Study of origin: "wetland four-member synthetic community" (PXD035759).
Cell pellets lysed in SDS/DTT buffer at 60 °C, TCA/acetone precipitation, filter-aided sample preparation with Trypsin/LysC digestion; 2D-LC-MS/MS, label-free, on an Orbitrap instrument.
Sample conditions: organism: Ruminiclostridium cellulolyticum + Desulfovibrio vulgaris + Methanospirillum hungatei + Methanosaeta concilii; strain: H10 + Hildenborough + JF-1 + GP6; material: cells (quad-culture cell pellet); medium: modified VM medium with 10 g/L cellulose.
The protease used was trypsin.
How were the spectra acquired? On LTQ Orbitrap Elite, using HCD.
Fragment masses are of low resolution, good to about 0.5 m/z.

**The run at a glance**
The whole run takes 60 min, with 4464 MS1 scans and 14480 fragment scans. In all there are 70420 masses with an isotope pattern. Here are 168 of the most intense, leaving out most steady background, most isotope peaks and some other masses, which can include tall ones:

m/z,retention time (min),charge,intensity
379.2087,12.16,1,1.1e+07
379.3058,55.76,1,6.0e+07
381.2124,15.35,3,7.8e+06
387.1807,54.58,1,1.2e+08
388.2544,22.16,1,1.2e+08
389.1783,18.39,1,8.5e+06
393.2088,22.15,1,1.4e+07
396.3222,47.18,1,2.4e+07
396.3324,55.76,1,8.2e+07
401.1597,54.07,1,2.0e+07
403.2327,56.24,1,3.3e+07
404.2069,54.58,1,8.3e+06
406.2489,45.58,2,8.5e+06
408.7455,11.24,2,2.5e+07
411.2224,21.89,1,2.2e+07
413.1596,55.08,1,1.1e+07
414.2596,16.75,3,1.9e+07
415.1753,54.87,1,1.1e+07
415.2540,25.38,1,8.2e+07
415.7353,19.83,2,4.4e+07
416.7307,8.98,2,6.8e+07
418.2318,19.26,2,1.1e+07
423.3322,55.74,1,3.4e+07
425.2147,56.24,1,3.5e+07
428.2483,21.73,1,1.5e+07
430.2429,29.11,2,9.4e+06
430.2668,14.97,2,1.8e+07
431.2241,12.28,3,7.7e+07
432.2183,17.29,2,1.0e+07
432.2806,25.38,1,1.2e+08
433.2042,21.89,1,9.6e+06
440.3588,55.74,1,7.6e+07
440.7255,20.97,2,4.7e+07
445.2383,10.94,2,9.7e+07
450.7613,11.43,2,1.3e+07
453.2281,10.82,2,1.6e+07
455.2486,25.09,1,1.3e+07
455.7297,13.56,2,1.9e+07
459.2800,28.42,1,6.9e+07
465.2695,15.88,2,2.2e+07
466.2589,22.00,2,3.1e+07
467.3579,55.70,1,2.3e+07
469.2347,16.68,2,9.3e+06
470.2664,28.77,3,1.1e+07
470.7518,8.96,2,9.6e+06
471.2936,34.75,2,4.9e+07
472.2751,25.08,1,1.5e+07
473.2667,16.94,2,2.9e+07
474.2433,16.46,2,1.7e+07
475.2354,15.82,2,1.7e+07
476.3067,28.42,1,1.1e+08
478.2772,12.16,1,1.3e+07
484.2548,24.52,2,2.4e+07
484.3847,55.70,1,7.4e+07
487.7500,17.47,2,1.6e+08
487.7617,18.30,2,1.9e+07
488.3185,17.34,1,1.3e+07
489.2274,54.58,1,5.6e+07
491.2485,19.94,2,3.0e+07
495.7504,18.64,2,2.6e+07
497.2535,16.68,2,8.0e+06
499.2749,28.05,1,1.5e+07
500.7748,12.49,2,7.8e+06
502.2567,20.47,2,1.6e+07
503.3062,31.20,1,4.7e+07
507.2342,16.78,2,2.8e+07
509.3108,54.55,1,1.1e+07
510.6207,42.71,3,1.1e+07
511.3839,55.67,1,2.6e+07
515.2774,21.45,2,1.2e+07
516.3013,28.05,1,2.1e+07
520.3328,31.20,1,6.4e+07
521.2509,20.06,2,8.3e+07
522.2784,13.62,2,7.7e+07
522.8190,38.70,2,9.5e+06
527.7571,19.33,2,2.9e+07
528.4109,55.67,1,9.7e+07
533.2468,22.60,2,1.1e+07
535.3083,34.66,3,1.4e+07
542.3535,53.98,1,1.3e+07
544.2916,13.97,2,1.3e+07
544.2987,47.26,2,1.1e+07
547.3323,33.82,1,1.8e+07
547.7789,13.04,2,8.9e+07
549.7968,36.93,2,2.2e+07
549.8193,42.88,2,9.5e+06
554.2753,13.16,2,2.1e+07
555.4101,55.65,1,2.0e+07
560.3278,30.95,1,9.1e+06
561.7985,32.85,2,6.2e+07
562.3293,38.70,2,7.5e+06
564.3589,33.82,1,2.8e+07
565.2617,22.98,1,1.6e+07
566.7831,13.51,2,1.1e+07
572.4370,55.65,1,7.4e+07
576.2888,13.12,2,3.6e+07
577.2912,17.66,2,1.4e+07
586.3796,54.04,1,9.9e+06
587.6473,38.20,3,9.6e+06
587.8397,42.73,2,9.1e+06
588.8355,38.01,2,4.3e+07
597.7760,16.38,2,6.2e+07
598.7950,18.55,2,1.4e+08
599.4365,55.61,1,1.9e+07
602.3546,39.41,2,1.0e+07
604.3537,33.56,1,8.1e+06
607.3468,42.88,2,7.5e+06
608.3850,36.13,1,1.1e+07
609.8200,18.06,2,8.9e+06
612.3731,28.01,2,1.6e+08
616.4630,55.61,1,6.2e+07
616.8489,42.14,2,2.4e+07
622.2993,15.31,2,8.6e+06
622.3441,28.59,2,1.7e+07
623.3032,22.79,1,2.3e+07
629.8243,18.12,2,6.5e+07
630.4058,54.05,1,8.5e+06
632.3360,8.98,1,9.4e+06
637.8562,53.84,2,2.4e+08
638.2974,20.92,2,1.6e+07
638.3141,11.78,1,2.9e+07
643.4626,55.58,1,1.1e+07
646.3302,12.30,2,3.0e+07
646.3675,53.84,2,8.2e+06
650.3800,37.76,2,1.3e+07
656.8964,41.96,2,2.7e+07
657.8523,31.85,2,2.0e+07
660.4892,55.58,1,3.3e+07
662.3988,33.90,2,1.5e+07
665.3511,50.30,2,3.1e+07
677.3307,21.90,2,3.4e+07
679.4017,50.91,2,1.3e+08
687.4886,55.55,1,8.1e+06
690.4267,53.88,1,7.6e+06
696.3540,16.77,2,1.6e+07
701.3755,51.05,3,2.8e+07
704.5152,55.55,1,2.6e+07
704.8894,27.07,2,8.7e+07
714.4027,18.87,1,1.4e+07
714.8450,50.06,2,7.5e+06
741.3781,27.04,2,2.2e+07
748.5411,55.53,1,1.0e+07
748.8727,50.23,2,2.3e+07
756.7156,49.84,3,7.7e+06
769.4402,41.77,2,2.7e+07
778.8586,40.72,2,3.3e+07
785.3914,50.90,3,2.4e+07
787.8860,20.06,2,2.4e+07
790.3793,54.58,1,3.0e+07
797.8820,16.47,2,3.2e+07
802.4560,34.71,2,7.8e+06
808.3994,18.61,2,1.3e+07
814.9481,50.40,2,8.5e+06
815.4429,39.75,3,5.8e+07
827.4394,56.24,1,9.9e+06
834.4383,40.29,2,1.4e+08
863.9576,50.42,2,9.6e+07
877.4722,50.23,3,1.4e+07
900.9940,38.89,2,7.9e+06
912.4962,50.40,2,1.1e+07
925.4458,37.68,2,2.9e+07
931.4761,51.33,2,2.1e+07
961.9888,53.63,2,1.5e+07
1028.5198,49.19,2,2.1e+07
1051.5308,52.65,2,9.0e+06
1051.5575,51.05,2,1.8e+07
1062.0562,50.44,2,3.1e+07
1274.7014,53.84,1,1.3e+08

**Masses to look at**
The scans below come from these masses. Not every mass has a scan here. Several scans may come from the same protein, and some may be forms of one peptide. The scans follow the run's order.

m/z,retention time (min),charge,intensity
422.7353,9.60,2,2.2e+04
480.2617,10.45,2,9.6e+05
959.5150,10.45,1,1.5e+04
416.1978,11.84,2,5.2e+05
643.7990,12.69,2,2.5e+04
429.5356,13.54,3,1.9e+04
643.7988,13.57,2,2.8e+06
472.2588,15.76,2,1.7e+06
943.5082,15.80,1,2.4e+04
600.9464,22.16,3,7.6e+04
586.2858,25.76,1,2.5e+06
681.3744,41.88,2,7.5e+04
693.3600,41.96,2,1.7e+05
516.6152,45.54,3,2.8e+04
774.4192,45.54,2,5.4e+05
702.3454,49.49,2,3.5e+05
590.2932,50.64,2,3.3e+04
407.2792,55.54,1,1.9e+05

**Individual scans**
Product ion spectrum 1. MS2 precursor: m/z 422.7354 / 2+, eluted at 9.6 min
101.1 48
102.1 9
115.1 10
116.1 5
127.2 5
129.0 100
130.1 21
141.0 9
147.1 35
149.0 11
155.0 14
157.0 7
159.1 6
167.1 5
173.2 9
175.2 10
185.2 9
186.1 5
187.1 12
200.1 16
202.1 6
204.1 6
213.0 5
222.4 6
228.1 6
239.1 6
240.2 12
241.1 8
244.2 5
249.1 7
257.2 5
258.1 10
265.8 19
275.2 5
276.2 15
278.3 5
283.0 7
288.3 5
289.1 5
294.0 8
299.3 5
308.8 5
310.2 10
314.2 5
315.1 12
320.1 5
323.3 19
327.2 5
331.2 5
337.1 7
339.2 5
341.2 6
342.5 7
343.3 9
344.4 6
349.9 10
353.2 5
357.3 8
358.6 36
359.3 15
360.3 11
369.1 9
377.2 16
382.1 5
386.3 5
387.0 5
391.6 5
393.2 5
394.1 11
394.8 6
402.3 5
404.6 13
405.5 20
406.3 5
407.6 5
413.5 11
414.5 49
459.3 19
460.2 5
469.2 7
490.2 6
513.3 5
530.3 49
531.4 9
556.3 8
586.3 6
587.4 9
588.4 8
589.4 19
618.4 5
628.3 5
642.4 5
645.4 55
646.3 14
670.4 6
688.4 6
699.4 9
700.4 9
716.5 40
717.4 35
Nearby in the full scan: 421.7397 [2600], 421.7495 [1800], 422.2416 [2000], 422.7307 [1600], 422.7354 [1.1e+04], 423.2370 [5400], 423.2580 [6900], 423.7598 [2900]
Fragment matches: 147.1 is y1, 204.1 is y2, 459.3 is y4, 530.3 is y5, 265.8 is y5^2, 645.4 is y6, 323.3 is y6^2, 716.5 is y7, 358.6 is y7^2, 129.0 is b2, 200.1 is b3, 315.1 is b4, 187.1 is y2-NH3, 513.3 is y5-NH3, 628.3 is y6-NH3, 699.4 is y7-NH3, 101.1 is a2, 414.5 is precursor-NH3^2, 460.2 is y4 isotope, 531.4 is y5 isotope, 646.3 is y6 isotope
Rank 1: GAADAVRGK
How sure: 0.99

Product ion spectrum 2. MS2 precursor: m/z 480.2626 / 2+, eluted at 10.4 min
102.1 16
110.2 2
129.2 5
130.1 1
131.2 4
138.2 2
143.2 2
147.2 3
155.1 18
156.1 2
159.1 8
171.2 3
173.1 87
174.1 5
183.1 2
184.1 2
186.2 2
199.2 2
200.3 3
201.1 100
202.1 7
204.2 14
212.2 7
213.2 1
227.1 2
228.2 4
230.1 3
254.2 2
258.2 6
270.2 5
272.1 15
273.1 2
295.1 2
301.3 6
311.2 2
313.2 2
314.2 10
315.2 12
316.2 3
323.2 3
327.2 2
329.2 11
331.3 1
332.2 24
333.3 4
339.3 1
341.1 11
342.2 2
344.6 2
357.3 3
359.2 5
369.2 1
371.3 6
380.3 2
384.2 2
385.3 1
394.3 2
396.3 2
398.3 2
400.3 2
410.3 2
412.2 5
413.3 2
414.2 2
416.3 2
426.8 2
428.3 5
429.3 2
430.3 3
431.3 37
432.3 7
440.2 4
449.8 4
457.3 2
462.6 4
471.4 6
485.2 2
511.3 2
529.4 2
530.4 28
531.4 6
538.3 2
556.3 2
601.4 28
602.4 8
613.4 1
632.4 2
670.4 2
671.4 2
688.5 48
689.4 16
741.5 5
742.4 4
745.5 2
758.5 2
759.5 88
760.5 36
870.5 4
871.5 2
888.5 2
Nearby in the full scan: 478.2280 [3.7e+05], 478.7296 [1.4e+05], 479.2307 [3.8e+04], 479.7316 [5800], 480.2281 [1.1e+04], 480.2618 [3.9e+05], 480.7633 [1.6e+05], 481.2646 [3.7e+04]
Fragment matches: 147.2 is y1, 204.2 is y2, 332.2 is y3, 431.3 is y4, 530.4 is y5, 601.4 is y6, 301.3 is y6^2, 688.5 is y7, 759.5 is y8, 888.5 is y9, 201.1 is b2, 272.1 is b3, 359.2 is b4, 430.3 is b5, 529.4 is b6, 129.2 is y1-H2O, 186.2 is y2-H2O, 314.2 is y3-H2O, 315.2 is y3-NH3, 741.5 is y8-H2O, 870.5 is y9-H2O, 183.1 is b2-H2O, 341.1 is b4-H2O, 412.2 is b5-H2O, 511.3 is b6-H2O, 173.1 is a2, 432.3 is y4 isotope, 531.4 is y5 isotope, 602.4 is y6 isotope, 689.4 is y7 isotope, 760.5 is y8 isotope
Rank 1: AEASAVVQGK
How sure: 0.99

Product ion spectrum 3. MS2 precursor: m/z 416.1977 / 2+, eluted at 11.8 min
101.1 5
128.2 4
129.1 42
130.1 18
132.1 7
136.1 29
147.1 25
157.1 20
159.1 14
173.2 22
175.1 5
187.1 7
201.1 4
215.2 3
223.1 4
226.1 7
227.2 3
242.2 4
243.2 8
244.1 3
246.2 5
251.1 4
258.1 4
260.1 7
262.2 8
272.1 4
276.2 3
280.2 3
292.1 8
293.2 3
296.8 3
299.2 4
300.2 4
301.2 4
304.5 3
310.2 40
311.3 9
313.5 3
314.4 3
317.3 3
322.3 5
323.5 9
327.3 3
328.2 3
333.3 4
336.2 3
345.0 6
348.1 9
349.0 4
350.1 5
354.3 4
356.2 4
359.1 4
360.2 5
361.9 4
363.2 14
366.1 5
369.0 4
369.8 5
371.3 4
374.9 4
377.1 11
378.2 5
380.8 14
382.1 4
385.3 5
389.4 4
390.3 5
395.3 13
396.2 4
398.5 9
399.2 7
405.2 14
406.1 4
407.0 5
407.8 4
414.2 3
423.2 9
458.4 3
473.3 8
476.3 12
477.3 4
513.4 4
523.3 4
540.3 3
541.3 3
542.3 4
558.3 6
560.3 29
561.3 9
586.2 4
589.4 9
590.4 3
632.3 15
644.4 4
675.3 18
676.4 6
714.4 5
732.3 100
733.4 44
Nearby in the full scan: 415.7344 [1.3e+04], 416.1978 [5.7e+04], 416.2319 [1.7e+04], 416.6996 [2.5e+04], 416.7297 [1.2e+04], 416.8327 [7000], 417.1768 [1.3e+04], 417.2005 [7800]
Fragment matches: 147.1 is y1, 310.2 is y2, 473.3 is y3, 560.3 is y4, 675.3 is y5, 732.3 is y6, 157.1 is b2, 272.1 is b3, 292.1 is y2-H2O, 542.3 is y4-H2O, 714.4 is y6-H2O, 129.1 is a2, 136.1 is immonium Y, 561.3 is y4 isotope, 676.4 is y5 isotope, 733.4 is y6 isotope
Rank 1: VGDSYYK
How sure: 0.95

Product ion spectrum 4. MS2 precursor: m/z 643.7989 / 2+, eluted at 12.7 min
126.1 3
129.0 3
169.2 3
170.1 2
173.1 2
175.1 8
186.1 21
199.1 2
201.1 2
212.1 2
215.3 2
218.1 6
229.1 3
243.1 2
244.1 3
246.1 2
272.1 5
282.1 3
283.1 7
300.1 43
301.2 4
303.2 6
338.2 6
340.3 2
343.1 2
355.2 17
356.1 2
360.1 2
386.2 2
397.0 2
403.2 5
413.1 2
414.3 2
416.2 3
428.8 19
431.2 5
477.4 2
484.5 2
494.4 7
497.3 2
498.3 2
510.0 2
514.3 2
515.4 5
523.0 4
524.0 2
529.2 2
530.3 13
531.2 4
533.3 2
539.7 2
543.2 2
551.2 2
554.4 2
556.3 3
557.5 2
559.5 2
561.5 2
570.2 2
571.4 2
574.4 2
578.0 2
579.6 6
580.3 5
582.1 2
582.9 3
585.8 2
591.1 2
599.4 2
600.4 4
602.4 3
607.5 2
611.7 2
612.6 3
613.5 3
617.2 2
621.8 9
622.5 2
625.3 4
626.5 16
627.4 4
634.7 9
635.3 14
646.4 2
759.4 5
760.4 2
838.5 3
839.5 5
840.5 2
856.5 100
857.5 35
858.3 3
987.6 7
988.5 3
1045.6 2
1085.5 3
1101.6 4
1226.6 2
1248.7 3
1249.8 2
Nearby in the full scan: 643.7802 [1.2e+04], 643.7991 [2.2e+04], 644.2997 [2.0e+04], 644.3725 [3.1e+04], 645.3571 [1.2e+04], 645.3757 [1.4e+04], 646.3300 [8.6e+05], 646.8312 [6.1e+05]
Fragment matches: 175.1 is y1, 303.2 is y2, 416.2 is y3, 530.3 is y4, 759.4 is y6, 856.5 is y7, 428.8 is y7^2, 987.6 is y8, 186.1 is b2, 300.1 is b3, 431.2 is b4, 838.5 is y7-H2O, 839.5 is y7-NH3, 169.2 is b2-NH3, 282.1 is b3-H2O, 283.1 is b3-NH3, 413.1 is b4-H2O, 625.3 is b6-NH3, 272.1 is a3, 403.2 is a4, 634.7 is precursor-H2O^2, 531.2 is y4 isotope, 760.4 is y6 isotope, 840.5 is y7-NH3 isotope, 857.5 is y7 isotope, 988.5 is y8 isotope
Rank 1: ANNMPNDNIQR
How sure: 0.99

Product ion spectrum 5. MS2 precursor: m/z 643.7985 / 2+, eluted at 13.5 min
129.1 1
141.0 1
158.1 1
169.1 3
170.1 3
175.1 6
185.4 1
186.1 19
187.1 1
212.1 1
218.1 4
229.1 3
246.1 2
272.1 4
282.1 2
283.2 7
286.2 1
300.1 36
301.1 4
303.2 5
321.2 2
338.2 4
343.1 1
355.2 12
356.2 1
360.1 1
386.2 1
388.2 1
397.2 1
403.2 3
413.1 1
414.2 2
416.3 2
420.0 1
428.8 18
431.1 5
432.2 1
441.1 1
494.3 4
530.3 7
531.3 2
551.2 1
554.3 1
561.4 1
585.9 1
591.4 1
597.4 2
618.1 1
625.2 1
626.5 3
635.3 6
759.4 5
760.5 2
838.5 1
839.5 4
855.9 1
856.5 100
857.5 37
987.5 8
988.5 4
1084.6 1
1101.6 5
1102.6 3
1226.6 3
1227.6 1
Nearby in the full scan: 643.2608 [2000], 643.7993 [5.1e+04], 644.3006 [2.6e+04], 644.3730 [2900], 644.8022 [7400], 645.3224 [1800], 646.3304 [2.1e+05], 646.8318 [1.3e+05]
Same precursor as scan 4. Shared peaks include scan 4's y1, y2, y3, y4, y6, y7, y7^2 and y8.
Fragment matches: 175.1 is y1, 303.2 is y2, 416.3 is y3, 530.3 is y4, 759.4 is y6, 856.5 is y7, 428.8 is y7^2, 987.5 is y8, 494.3 is y8^2, 1101.6 is y9, 186.1 is b2, 300.1 is b3, 431.1 is b4, 839.5 is y7-NH3, 169.1 is b2-NH3, 283.2 is b3-NH3, 272.1 is a3, 403.2 is a4, 432.2 is b4 isotope, 531.3 is y4 isotope, 760.5 is y6 isotope, 857.5 is y7 isotope, 988.5 is y8 isotope, 1102.6 is y9 isotope
Rank 1: ANNMPNDNIQR
How sure: 0.99

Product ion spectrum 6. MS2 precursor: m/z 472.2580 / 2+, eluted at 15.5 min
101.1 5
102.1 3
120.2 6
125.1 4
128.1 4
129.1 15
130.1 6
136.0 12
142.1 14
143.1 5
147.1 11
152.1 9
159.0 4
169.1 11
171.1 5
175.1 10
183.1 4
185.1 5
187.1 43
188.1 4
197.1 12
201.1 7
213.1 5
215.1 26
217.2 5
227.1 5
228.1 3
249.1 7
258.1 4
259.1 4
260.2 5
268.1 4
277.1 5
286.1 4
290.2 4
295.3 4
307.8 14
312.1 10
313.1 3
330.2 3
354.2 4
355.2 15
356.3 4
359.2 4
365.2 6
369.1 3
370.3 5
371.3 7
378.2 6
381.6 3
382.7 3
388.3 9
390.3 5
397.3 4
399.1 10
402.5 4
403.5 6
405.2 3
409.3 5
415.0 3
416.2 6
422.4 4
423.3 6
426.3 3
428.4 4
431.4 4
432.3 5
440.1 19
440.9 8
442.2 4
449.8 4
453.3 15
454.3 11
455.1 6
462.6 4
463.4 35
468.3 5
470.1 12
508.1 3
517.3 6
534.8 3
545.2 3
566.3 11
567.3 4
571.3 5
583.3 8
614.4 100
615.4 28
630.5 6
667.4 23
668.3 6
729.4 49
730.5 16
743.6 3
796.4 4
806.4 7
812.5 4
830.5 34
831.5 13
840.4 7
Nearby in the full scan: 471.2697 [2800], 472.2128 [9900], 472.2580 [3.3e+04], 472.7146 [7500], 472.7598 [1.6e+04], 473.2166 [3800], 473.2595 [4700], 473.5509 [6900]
Fragment matches: 147.1 is y1, 260.2 is y2, 388.3 is y3, 517.3 is y4, 614.4 is y5, 307.8 is y5^2, 729.4 is y6, 830.5 is y7, 215.1 is b2, 330.2 is b3, 129.1 is y1-H2O, 371.3 is y3-NH3, 197.1 is b2-H2O, 312.1 is b3-H2O, 409.3 is b4-H2O, 667.4 is b6-NH3, 187.1 is a2, 463.4 is precursor-H2O^2, 615.4 is y5 isotope, 668.3 is b6-NH3 isotope, 730.5 is y6 isotope, 831.5 is y7 isotope
Rank 1: LTDPEQIK
How sure: 0.99

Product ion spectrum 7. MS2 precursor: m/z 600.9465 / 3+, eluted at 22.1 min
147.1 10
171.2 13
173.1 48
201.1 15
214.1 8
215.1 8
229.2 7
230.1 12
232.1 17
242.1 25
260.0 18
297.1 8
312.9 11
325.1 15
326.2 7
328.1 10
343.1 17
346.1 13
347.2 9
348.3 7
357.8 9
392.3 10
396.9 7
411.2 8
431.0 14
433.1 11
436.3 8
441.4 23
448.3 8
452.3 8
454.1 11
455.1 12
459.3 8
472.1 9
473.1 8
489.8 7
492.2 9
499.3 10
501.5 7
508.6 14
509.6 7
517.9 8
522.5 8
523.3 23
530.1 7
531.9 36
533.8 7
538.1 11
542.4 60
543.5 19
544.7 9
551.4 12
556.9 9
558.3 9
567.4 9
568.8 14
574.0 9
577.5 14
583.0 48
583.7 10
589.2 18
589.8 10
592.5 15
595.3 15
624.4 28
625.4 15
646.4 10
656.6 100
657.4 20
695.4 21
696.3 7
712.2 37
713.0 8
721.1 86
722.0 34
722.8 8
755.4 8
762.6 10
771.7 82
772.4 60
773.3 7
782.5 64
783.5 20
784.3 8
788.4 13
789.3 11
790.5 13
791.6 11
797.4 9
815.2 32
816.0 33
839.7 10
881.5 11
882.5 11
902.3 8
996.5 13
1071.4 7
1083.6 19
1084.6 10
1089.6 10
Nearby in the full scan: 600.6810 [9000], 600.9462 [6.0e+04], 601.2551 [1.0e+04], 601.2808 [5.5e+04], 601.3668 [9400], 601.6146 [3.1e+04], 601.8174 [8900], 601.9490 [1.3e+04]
Fragment matches: 147.1 is y1, 523.3 is y4, 624.4 is y5, 312.9 is y5^2, 695.4 is y6, 782.5 is y7, 881.5 is y8, 441.4 is y8^2, 996.5 is y9, 1083.6 is y10, 542.4 is y10^2, 656.6 is y12^2, 721.1 is y13^2, 771.7 is y14^2, 815.2 is y15^2, 173.1 is b2, 260.0 is b3, 589.2 is b12^2, 448.3 is y3-H2O, 489.8 is y9-H2O^2, 343.1 is b4-H2O, 902.3 is b9-H2O, 232.1 is a3, 595.3 is precursor-H2O^3, 696.3 is y6 isotope, 783.5 is y7 isotope, 1084.6 is y10 isotope
Rank 1: DGSTEDLSDVSATGYRK
How sure: 0.99

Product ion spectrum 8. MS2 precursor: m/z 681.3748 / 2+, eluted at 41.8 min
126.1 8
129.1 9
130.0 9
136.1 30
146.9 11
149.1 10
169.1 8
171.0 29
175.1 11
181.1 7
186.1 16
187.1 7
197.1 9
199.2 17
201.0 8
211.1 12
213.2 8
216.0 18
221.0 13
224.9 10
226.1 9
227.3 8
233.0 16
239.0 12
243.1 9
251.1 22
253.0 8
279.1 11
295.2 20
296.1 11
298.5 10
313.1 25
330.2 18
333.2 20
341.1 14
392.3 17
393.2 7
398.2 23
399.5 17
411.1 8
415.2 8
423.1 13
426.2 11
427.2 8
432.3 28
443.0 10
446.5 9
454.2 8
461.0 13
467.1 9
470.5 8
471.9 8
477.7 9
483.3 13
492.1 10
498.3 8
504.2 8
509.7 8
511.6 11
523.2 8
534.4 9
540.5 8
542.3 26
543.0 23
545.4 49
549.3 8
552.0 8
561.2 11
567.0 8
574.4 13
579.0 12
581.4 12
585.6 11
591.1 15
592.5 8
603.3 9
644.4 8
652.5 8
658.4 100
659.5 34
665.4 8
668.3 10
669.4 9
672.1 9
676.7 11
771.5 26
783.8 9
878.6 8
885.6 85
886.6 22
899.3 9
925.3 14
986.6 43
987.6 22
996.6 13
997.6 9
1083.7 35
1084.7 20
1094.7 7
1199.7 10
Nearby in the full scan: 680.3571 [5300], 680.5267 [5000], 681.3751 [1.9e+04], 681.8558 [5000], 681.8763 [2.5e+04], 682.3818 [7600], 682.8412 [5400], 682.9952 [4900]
Fragment matches: 175.1 is y1, 333.2 is y3, 432.3 is y4, 545.4 is y5, 658.4 is y6, 771.5 is y7, 885.6 is y8, 986.6 is y9, 1083.7 is y10, 279.1 is b2, 251.1 is a2, 591.1 is b5 or y11-H2O^2, 659.5 is y6 isotope, 886.6 is y8 isotope, 987.6 is y9 isotope, 1084.7 is y10 isotope
Rank 1: YDPTNILIVSAR
How sure: 0.99

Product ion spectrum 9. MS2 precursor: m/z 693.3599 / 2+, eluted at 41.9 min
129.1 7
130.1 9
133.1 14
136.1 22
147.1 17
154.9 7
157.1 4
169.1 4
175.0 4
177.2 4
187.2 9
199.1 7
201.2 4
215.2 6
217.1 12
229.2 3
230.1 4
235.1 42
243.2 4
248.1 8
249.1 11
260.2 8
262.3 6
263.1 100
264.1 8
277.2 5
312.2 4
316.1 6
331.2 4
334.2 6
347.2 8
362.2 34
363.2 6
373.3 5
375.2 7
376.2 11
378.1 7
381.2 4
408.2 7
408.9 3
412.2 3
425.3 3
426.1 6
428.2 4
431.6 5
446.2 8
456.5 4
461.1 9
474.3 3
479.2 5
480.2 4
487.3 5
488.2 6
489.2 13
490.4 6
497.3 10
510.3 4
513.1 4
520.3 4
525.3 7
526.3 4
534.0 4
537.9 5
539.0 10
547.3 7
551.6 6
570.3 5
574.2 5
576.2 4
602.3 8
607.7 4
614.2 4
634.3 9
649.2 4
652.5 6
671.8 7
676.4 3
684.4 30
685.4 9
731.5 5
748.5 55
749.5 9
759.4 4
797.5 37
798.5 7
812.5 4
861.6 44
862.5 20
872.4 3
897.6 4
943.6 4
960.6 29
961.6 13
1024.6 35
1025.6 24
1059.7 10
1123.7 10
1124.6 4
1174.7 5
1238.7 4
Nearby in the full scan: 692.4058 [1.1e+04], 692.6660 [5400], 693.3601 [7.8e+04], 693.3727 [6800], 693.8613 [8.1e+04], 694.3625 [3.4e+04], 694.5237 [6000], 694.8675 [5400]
Fragment matches: 147.1 is y1, 260.2 is y2, 373.3 is y3, 520.3 is y4, 634.3 is y5, 748.5 is y6, 861.6 is y7, 1024.6 is y8, 1123.7 is y9, 1238.7 is y10, 263.1 is b2, 362.2 is b3, 525.3 is b4, 130.1 is y1-NH3, 731.5 is y6-NH3, 235.1 is a2, 334.2 is a3, 497.3 is a4, 684.4 is precursor-H2O^2, 136.1 is immonium Y, 363.2 is b3 isotope, 749.5 is y6 isotope, 862.5 is y7 isotope, 1025.6 is y8 isotope, 1124.6 is y9 isotope
Rank 1: FDVYINNM(ox)LIK
How sure: 0.99

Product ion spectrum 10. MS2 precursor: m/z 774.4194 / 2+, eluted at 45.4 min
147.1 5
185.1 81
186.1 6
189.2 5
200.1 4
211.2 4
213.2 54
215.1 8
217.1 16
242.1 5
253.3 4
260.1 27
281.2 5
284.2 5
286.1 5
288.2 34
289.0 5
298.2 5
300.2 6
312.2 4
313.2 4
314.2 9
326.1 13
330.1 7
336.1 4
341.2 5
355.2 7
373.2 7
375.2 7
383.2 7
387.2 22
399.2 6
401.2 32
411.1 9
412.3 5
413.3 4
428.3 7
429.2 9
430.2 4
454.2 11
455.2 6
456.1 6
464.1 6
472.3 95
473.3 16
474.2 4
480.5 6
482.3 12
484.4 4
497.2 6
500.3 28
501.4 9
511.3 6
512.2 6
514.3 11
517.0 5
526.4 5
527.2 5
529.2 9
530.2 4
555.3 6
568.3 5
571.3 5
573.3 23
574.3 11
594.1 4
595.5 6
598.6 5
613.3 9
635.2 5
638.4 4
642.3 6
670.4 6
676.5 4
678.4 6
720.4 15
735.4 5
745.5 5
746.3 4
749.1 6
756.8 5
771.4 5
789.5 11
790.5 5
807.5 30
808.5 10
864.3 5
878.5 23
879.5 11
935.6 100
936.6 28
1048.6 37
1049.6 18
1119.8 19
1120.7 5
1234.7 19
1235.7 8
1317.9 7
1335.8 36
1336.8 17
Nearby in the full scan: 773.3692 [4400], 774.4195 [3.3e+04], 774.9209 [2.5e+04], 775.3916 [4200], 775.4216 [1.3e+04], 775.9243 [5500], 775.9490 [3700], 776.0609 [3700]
Fragment matches: 147.1 is y1, 260.1 is y2, 375.2 is y3, 472.3 is y4, 573.3 is y5, 720.4 is y6, 807.5 is y7, 878.5 is y8, 935.6 is y9, 1048.6 is y10, 1119.8 is y11, 1234.7 is y12, 1335.8 is y13, 213.2 is b2, 314.2 is b3, 429.2 is b4, 500.3 is b5, 613.3 is b6, 670.4 is b7, 454.2 is y4-H2O, 555.3 is y5-H2O, 789.5 is y7-H2O, 411.1 is b4-H2O, 482.3 is b5-H2O, 595.5 is b6-H2O, 185.1 is a2, 401.2 is a4, 473.3 is y4 isotope, 501.4 is b5 isotope, 574.3 is y5 isotope, 808.5 is y7 isotope, 879.5 is y8 isotope, 936.6 is y9 isotope, 1049.6 is y10 isotope, 1120.7 is y11 isotope, 1235.7 is y12 isotope, 1336.8 is y13 isotope
Rank 1: VITDALGASFTPDLK
How sure: 0.99

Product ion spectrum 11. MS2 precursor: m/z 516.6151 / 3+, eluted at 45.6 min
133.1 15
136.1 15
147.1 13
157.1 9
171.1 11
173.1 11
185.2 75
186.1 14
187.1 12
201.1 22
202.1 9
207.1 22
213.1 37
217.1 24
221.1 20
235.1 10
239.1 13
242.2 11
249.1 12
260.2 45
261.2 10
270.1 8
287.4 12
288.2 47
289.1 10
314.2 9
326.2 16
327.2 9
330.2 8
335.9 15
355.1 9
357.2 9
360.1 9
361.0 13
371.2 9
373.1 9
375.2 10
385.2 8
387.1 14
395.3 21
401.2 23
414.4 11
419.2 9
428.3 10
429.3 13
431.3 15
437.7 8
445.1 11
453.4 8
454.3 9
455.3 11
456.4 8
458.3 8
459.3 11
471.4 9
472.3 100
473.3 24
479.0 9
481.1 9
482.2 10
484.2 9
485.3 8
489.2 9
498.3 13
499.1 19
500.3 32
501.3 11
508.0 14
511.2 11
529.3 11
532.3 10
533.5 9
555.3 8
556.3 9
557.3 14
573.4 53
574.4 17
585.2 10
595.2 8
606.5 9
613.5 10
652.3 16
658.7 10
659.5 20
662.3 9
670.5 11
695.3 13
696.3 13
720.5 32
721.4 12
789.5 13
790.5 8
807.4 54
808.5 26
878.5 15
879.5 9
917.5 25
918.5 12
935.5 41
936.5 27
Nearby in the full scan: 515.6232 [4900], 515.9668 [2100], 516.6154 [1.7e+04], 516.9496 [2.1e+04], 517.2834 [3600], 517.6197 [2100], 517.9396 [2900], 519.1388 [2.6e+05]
The same neutral mass as scan 10, in a different charge state and at about the same time. Shared peaks include that scan's y2, y3, y4, y5, y6, y7, y8 and y9.
Fragment matches: 147.1 is y1, 260.2 is y2, 375.2 is y3, 472.3 is y4, 573.4 is y5, 720.5 is y6, 807.4 is y7, 878.5 is y8, 935.5 is y9, 213.1 is b2, 314.2 is b3, 429.3 is b4, 500.3 is b5, 613.5 is b6, 670.5 is b7, 335.9 is b7^2, 371.2 is b8^2, 242.2 is y2-H2O, 357.2 is y3-H2O, 454.3 is y4-H2O, 555.3 is y5-H2O, 556.3 is y5-NH3, 185.2 is a2, 473.3 is y4 isotope, 501.3 is b5 isotope, 574.4 is y5 isotope, 721.4 is y6 isotope, 808.5 is y7 isotope, 879.5 is y8 isotope, 936.5 is y9 isotope
Rank 1: VITDALGASFTPDLK
How sure: 0.99

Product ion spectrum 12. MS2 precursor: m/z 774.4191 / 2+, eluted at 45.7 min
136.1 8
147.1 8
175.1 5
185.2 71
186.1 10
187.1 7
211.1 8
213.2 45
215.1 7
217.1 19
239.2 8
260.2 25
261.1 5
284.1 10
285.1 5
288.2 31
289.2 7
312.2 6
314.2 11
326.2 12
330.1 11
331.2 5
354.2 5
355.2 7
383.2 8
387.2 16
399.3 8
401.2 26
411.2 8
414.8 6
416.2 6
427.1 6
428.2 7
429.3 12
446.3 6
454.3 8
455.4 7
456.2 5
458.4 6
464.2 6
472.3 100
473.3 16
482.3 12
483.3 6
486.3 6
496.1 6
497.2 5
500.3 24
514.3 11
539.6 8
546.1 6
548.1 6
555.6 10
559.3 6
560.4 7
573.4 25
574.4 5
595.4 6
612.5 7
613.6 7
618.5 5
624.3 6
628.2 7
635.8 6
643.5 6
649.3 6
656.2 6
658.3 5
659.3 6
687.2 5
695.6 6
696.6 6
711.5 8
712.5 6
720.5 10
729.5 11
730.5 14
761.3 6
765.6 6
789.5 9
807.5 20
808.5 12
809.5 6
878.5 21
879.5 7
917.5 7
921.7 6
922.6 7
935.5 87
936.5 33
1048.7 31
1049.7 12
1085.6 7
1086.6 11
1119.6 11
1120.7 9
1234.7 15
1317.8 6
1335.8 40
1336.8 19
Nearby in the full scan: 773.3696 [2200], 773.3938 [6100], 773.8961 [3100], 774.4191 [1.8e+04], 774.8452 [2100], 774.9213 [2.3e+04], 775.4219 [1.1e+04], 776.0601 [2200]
Same neutral mass as scan 11, at another charge and at about the same time. Recurring here: scan 11's y1, y2, y4, y5, y6, y7, y8 and y9.
Fragment matches: 147.1 is y1, 260.2 is y2, 472.3 is y4, 573.4 is y5, 720.5 is y6, 807.5 is y7, 878.5 is y8, 935.5 is y9, 1048.7 is y10, 1119.6 is y11, 560.4 is y11^2, 1234.7 is y12, 1335.8 is y13, 213.2 is b2, 314.2 is b3, 429.3 is b4, 500.3 is b5, 454.3 is y4-H2O, 789.5 is y7-H2O, 917.5 is y9-H2O, 411.2 is b4-H2O, 482.3 is b5-H2O, 595.4 is b6-H2O, 185.2 is a2, 401.2 is a4, 765.6 is precursor-H2O^2, 473.3 is y4 isotope, 574.4 is y5 isotope, 808.5 is y7 isotope, 879.5 is y8 isotope, 936.5 is y9 isotope, 1049.7 is y10 isotope, 1120.7 is y11 isotope, 1336.8 is y13 isotope
Rank 1: VITDALGASFTPDLK
How sure: 0.99

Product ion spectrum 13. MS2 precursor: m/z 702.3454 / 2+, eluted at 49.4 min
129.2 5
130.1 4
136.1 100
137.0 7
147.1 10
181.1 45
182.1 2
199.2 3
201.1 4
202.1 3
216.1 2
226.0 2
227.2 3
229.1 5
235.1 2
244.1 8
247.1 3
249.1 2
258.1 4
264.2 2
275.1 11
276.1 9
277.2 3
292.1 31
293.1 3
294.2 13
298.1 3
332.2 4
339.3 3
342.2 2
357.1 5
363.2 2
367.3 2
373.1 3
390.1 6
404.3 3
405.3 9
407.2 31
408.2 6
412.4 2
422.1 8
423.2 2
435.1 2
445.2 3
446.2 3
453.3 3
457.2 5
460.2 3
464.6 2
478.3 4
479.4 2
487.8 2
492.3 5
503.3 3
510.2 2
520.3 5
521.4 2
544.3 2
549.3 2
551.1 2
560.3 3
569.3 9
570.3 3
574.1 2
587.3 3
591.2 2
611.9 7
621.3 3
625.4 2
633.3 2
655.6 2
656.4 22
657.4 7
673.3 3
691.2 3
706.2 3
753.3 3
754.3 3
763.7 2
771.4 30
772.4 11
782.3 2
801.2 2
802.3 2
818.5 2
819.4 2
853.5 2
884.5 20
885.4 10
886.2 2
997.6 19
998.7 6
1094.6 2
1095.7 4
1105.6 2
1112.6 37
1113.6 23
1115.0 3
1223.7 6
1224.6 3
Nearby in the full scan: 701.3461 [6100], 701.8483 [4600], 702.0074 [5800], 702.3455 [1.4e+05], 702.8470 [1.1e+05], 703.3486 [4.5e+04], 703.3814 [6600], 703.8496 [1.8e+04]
Fragment matches: 147.1 is y1, 294.2 is y2, 422.1 is y3, 569.3 is y4, 656.4 is y5, 771.4 is y6, 884.5 is y7, 997.6 is y8, 1112.6 is y9, 292.1 is b2, 407.2 is b3, 520.3 is b4, 633.3 is b5, 129.2 is y1-H2O, 404.3 is y3-H2O, 405.3 is y3-NH3, 753.3 is y6-H2O, 1094.6 is y9-H2O, 1095.7 is y9-NH3, 275.1 is b2-NH3, 390.1 is b3-NH3, 503.3 is b4-NH3, 264.2 is a2, 492.3 is a4, 408.2 is b3 isotope, 423.2 is y3 isotope, 521.4 is b4 isotope, 570.3 is y4 isotope, 657.4 is y5 isotope, 772.4 is y6 isotope, 885.4 is y7 isotope, 998.7 is y8 isotope, 1113.6 is y9 isotope
Rank 1: YQDLIDSFQFK
How sure: 0.99

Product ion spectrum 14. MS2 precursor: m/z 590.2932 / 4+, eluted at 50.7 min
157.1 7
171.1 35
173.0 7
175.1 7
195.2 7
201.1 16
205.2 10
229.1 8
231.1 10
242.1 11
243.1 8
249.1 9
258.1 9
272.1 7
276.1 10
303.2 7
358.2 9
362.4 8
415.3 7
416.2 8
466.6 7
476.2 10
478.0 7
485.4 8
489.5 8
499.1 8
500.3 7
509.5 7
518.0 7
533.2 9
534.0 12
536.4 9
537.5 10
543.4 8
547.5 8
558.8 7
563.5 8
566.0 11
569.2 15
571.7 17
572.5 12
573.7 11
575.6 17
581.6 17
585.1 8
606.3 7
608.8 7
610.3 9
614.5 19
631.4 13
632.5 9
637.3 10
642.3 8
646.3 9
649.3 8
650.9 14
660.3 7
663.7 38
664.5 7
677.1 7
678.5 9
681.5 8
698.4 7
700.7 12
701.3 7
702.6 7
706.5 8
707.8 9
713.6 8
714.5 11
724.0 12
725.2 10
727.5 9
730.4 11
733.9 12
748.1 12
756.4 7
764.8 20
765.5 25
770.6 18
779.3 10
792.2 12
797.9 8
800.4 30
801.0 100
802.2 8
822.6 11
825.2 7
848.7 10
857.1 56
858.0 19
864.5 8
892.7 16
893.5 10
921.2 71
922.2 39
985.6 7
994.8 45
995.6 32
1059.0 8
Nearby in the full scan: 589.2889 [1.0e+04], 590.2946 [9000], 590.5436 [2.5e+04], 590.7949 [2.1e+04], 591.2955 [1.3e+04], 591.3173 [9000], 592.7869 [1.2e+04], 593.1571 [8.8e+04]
Fragment matches: 303.2 is y3, 707.8 is y11^2, 764.8 is y12^2, 800.4 is y13^2, 857.1 is y14^2, 892.7 is y15^2, 921.2 is y16^2, 994.8 is y17^2, 663.7 is y17^3, 1059.0 is y18^2, 171.1 is b2, 242.1 is b3, 646.3 is b7, 229.1 is y2-NH3, 415.3 is y4-NH3
Rank 1: VAAEFGAIANDYHRYTFEGVK
How sure: 0.95

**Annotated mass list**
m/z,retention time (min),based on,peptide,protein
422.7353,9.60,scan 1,GAADAVRGK,Ccel_0181
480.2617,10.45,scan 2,AEASAVVQGK,Copper amine oxidase domain protein (B8I2S6)
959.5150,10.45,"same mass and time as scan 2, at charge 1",AEASAVVQGK,Copper amine oxidase domain protein (B8I2S6)
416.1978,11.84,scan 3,VGDSYYK,Copper amine oxidase domain protein (B8I2S6)
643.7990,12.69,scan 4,ANNMPNDNIQR,Ccel_0181
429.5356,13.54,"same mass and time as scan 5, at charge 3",ANNMPNDNIQR,Ccel_0181
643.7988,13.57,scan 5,ANNMPNDNIQR,Ccel_0181
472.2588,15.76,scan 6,LTDPEQIK,Ccel_0181
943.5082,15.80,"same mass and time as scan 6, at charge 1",LTDPEQIK,Ccel_0181
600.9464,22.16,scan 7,DGSTEDLSDVSATGYRK,Copper amine oxidase domain protein (B8I2S6)
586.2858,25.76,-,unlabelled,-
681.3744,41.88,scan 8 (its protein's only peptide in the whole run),YDPTNILIVSAR,rpsB (rests on one peptide)
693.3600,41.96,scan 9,FDVYINNM(ox)LIK,Glycoside hydrolase family 43 (B8I3H7)
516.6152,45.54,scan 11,VITDALGASFTPDLK,Copper amine oxidase domain protein (B8I2S6)
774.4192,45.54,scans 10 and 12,VITDALGASFTPDLK,Copper amine oxidase domain protein (B8I2S6)
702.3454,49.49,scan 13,YQDLIDSFQFK,Copper amine oxidase domain protein (B8I2S6)
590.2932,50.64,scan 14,VAAEFGAIANDYHRYTFEGVK,Glycoside hydrolase family 43 (B8I3H7)
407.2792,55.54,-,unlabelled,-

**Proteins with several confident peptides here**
- Scans 1, 4, 5 and 6: 3 peptides of Probable transcriptional regulatory protein Ccel_0181 (Ccel_0181, B8I4L5). These scans cover residues 15-23, 58-68 and 210-217 of its 248 residues.
- Scans 2, 3, 7, 10, 11, 12 and 13: 5 peptides of Copper amine oxidase domain protein (Ccel_1718, B8I2S6). These scans cover residues 56-65, 72-86, 177-183, 298-308 and 312-328 of its 634 residues.
- Scans 9 and 14: 2 peptides of Glycoside hydrolase family 43 (Ccel_1972, B8I3H7). These scans cover residues 313-333 and 456-466 of its 501 residues.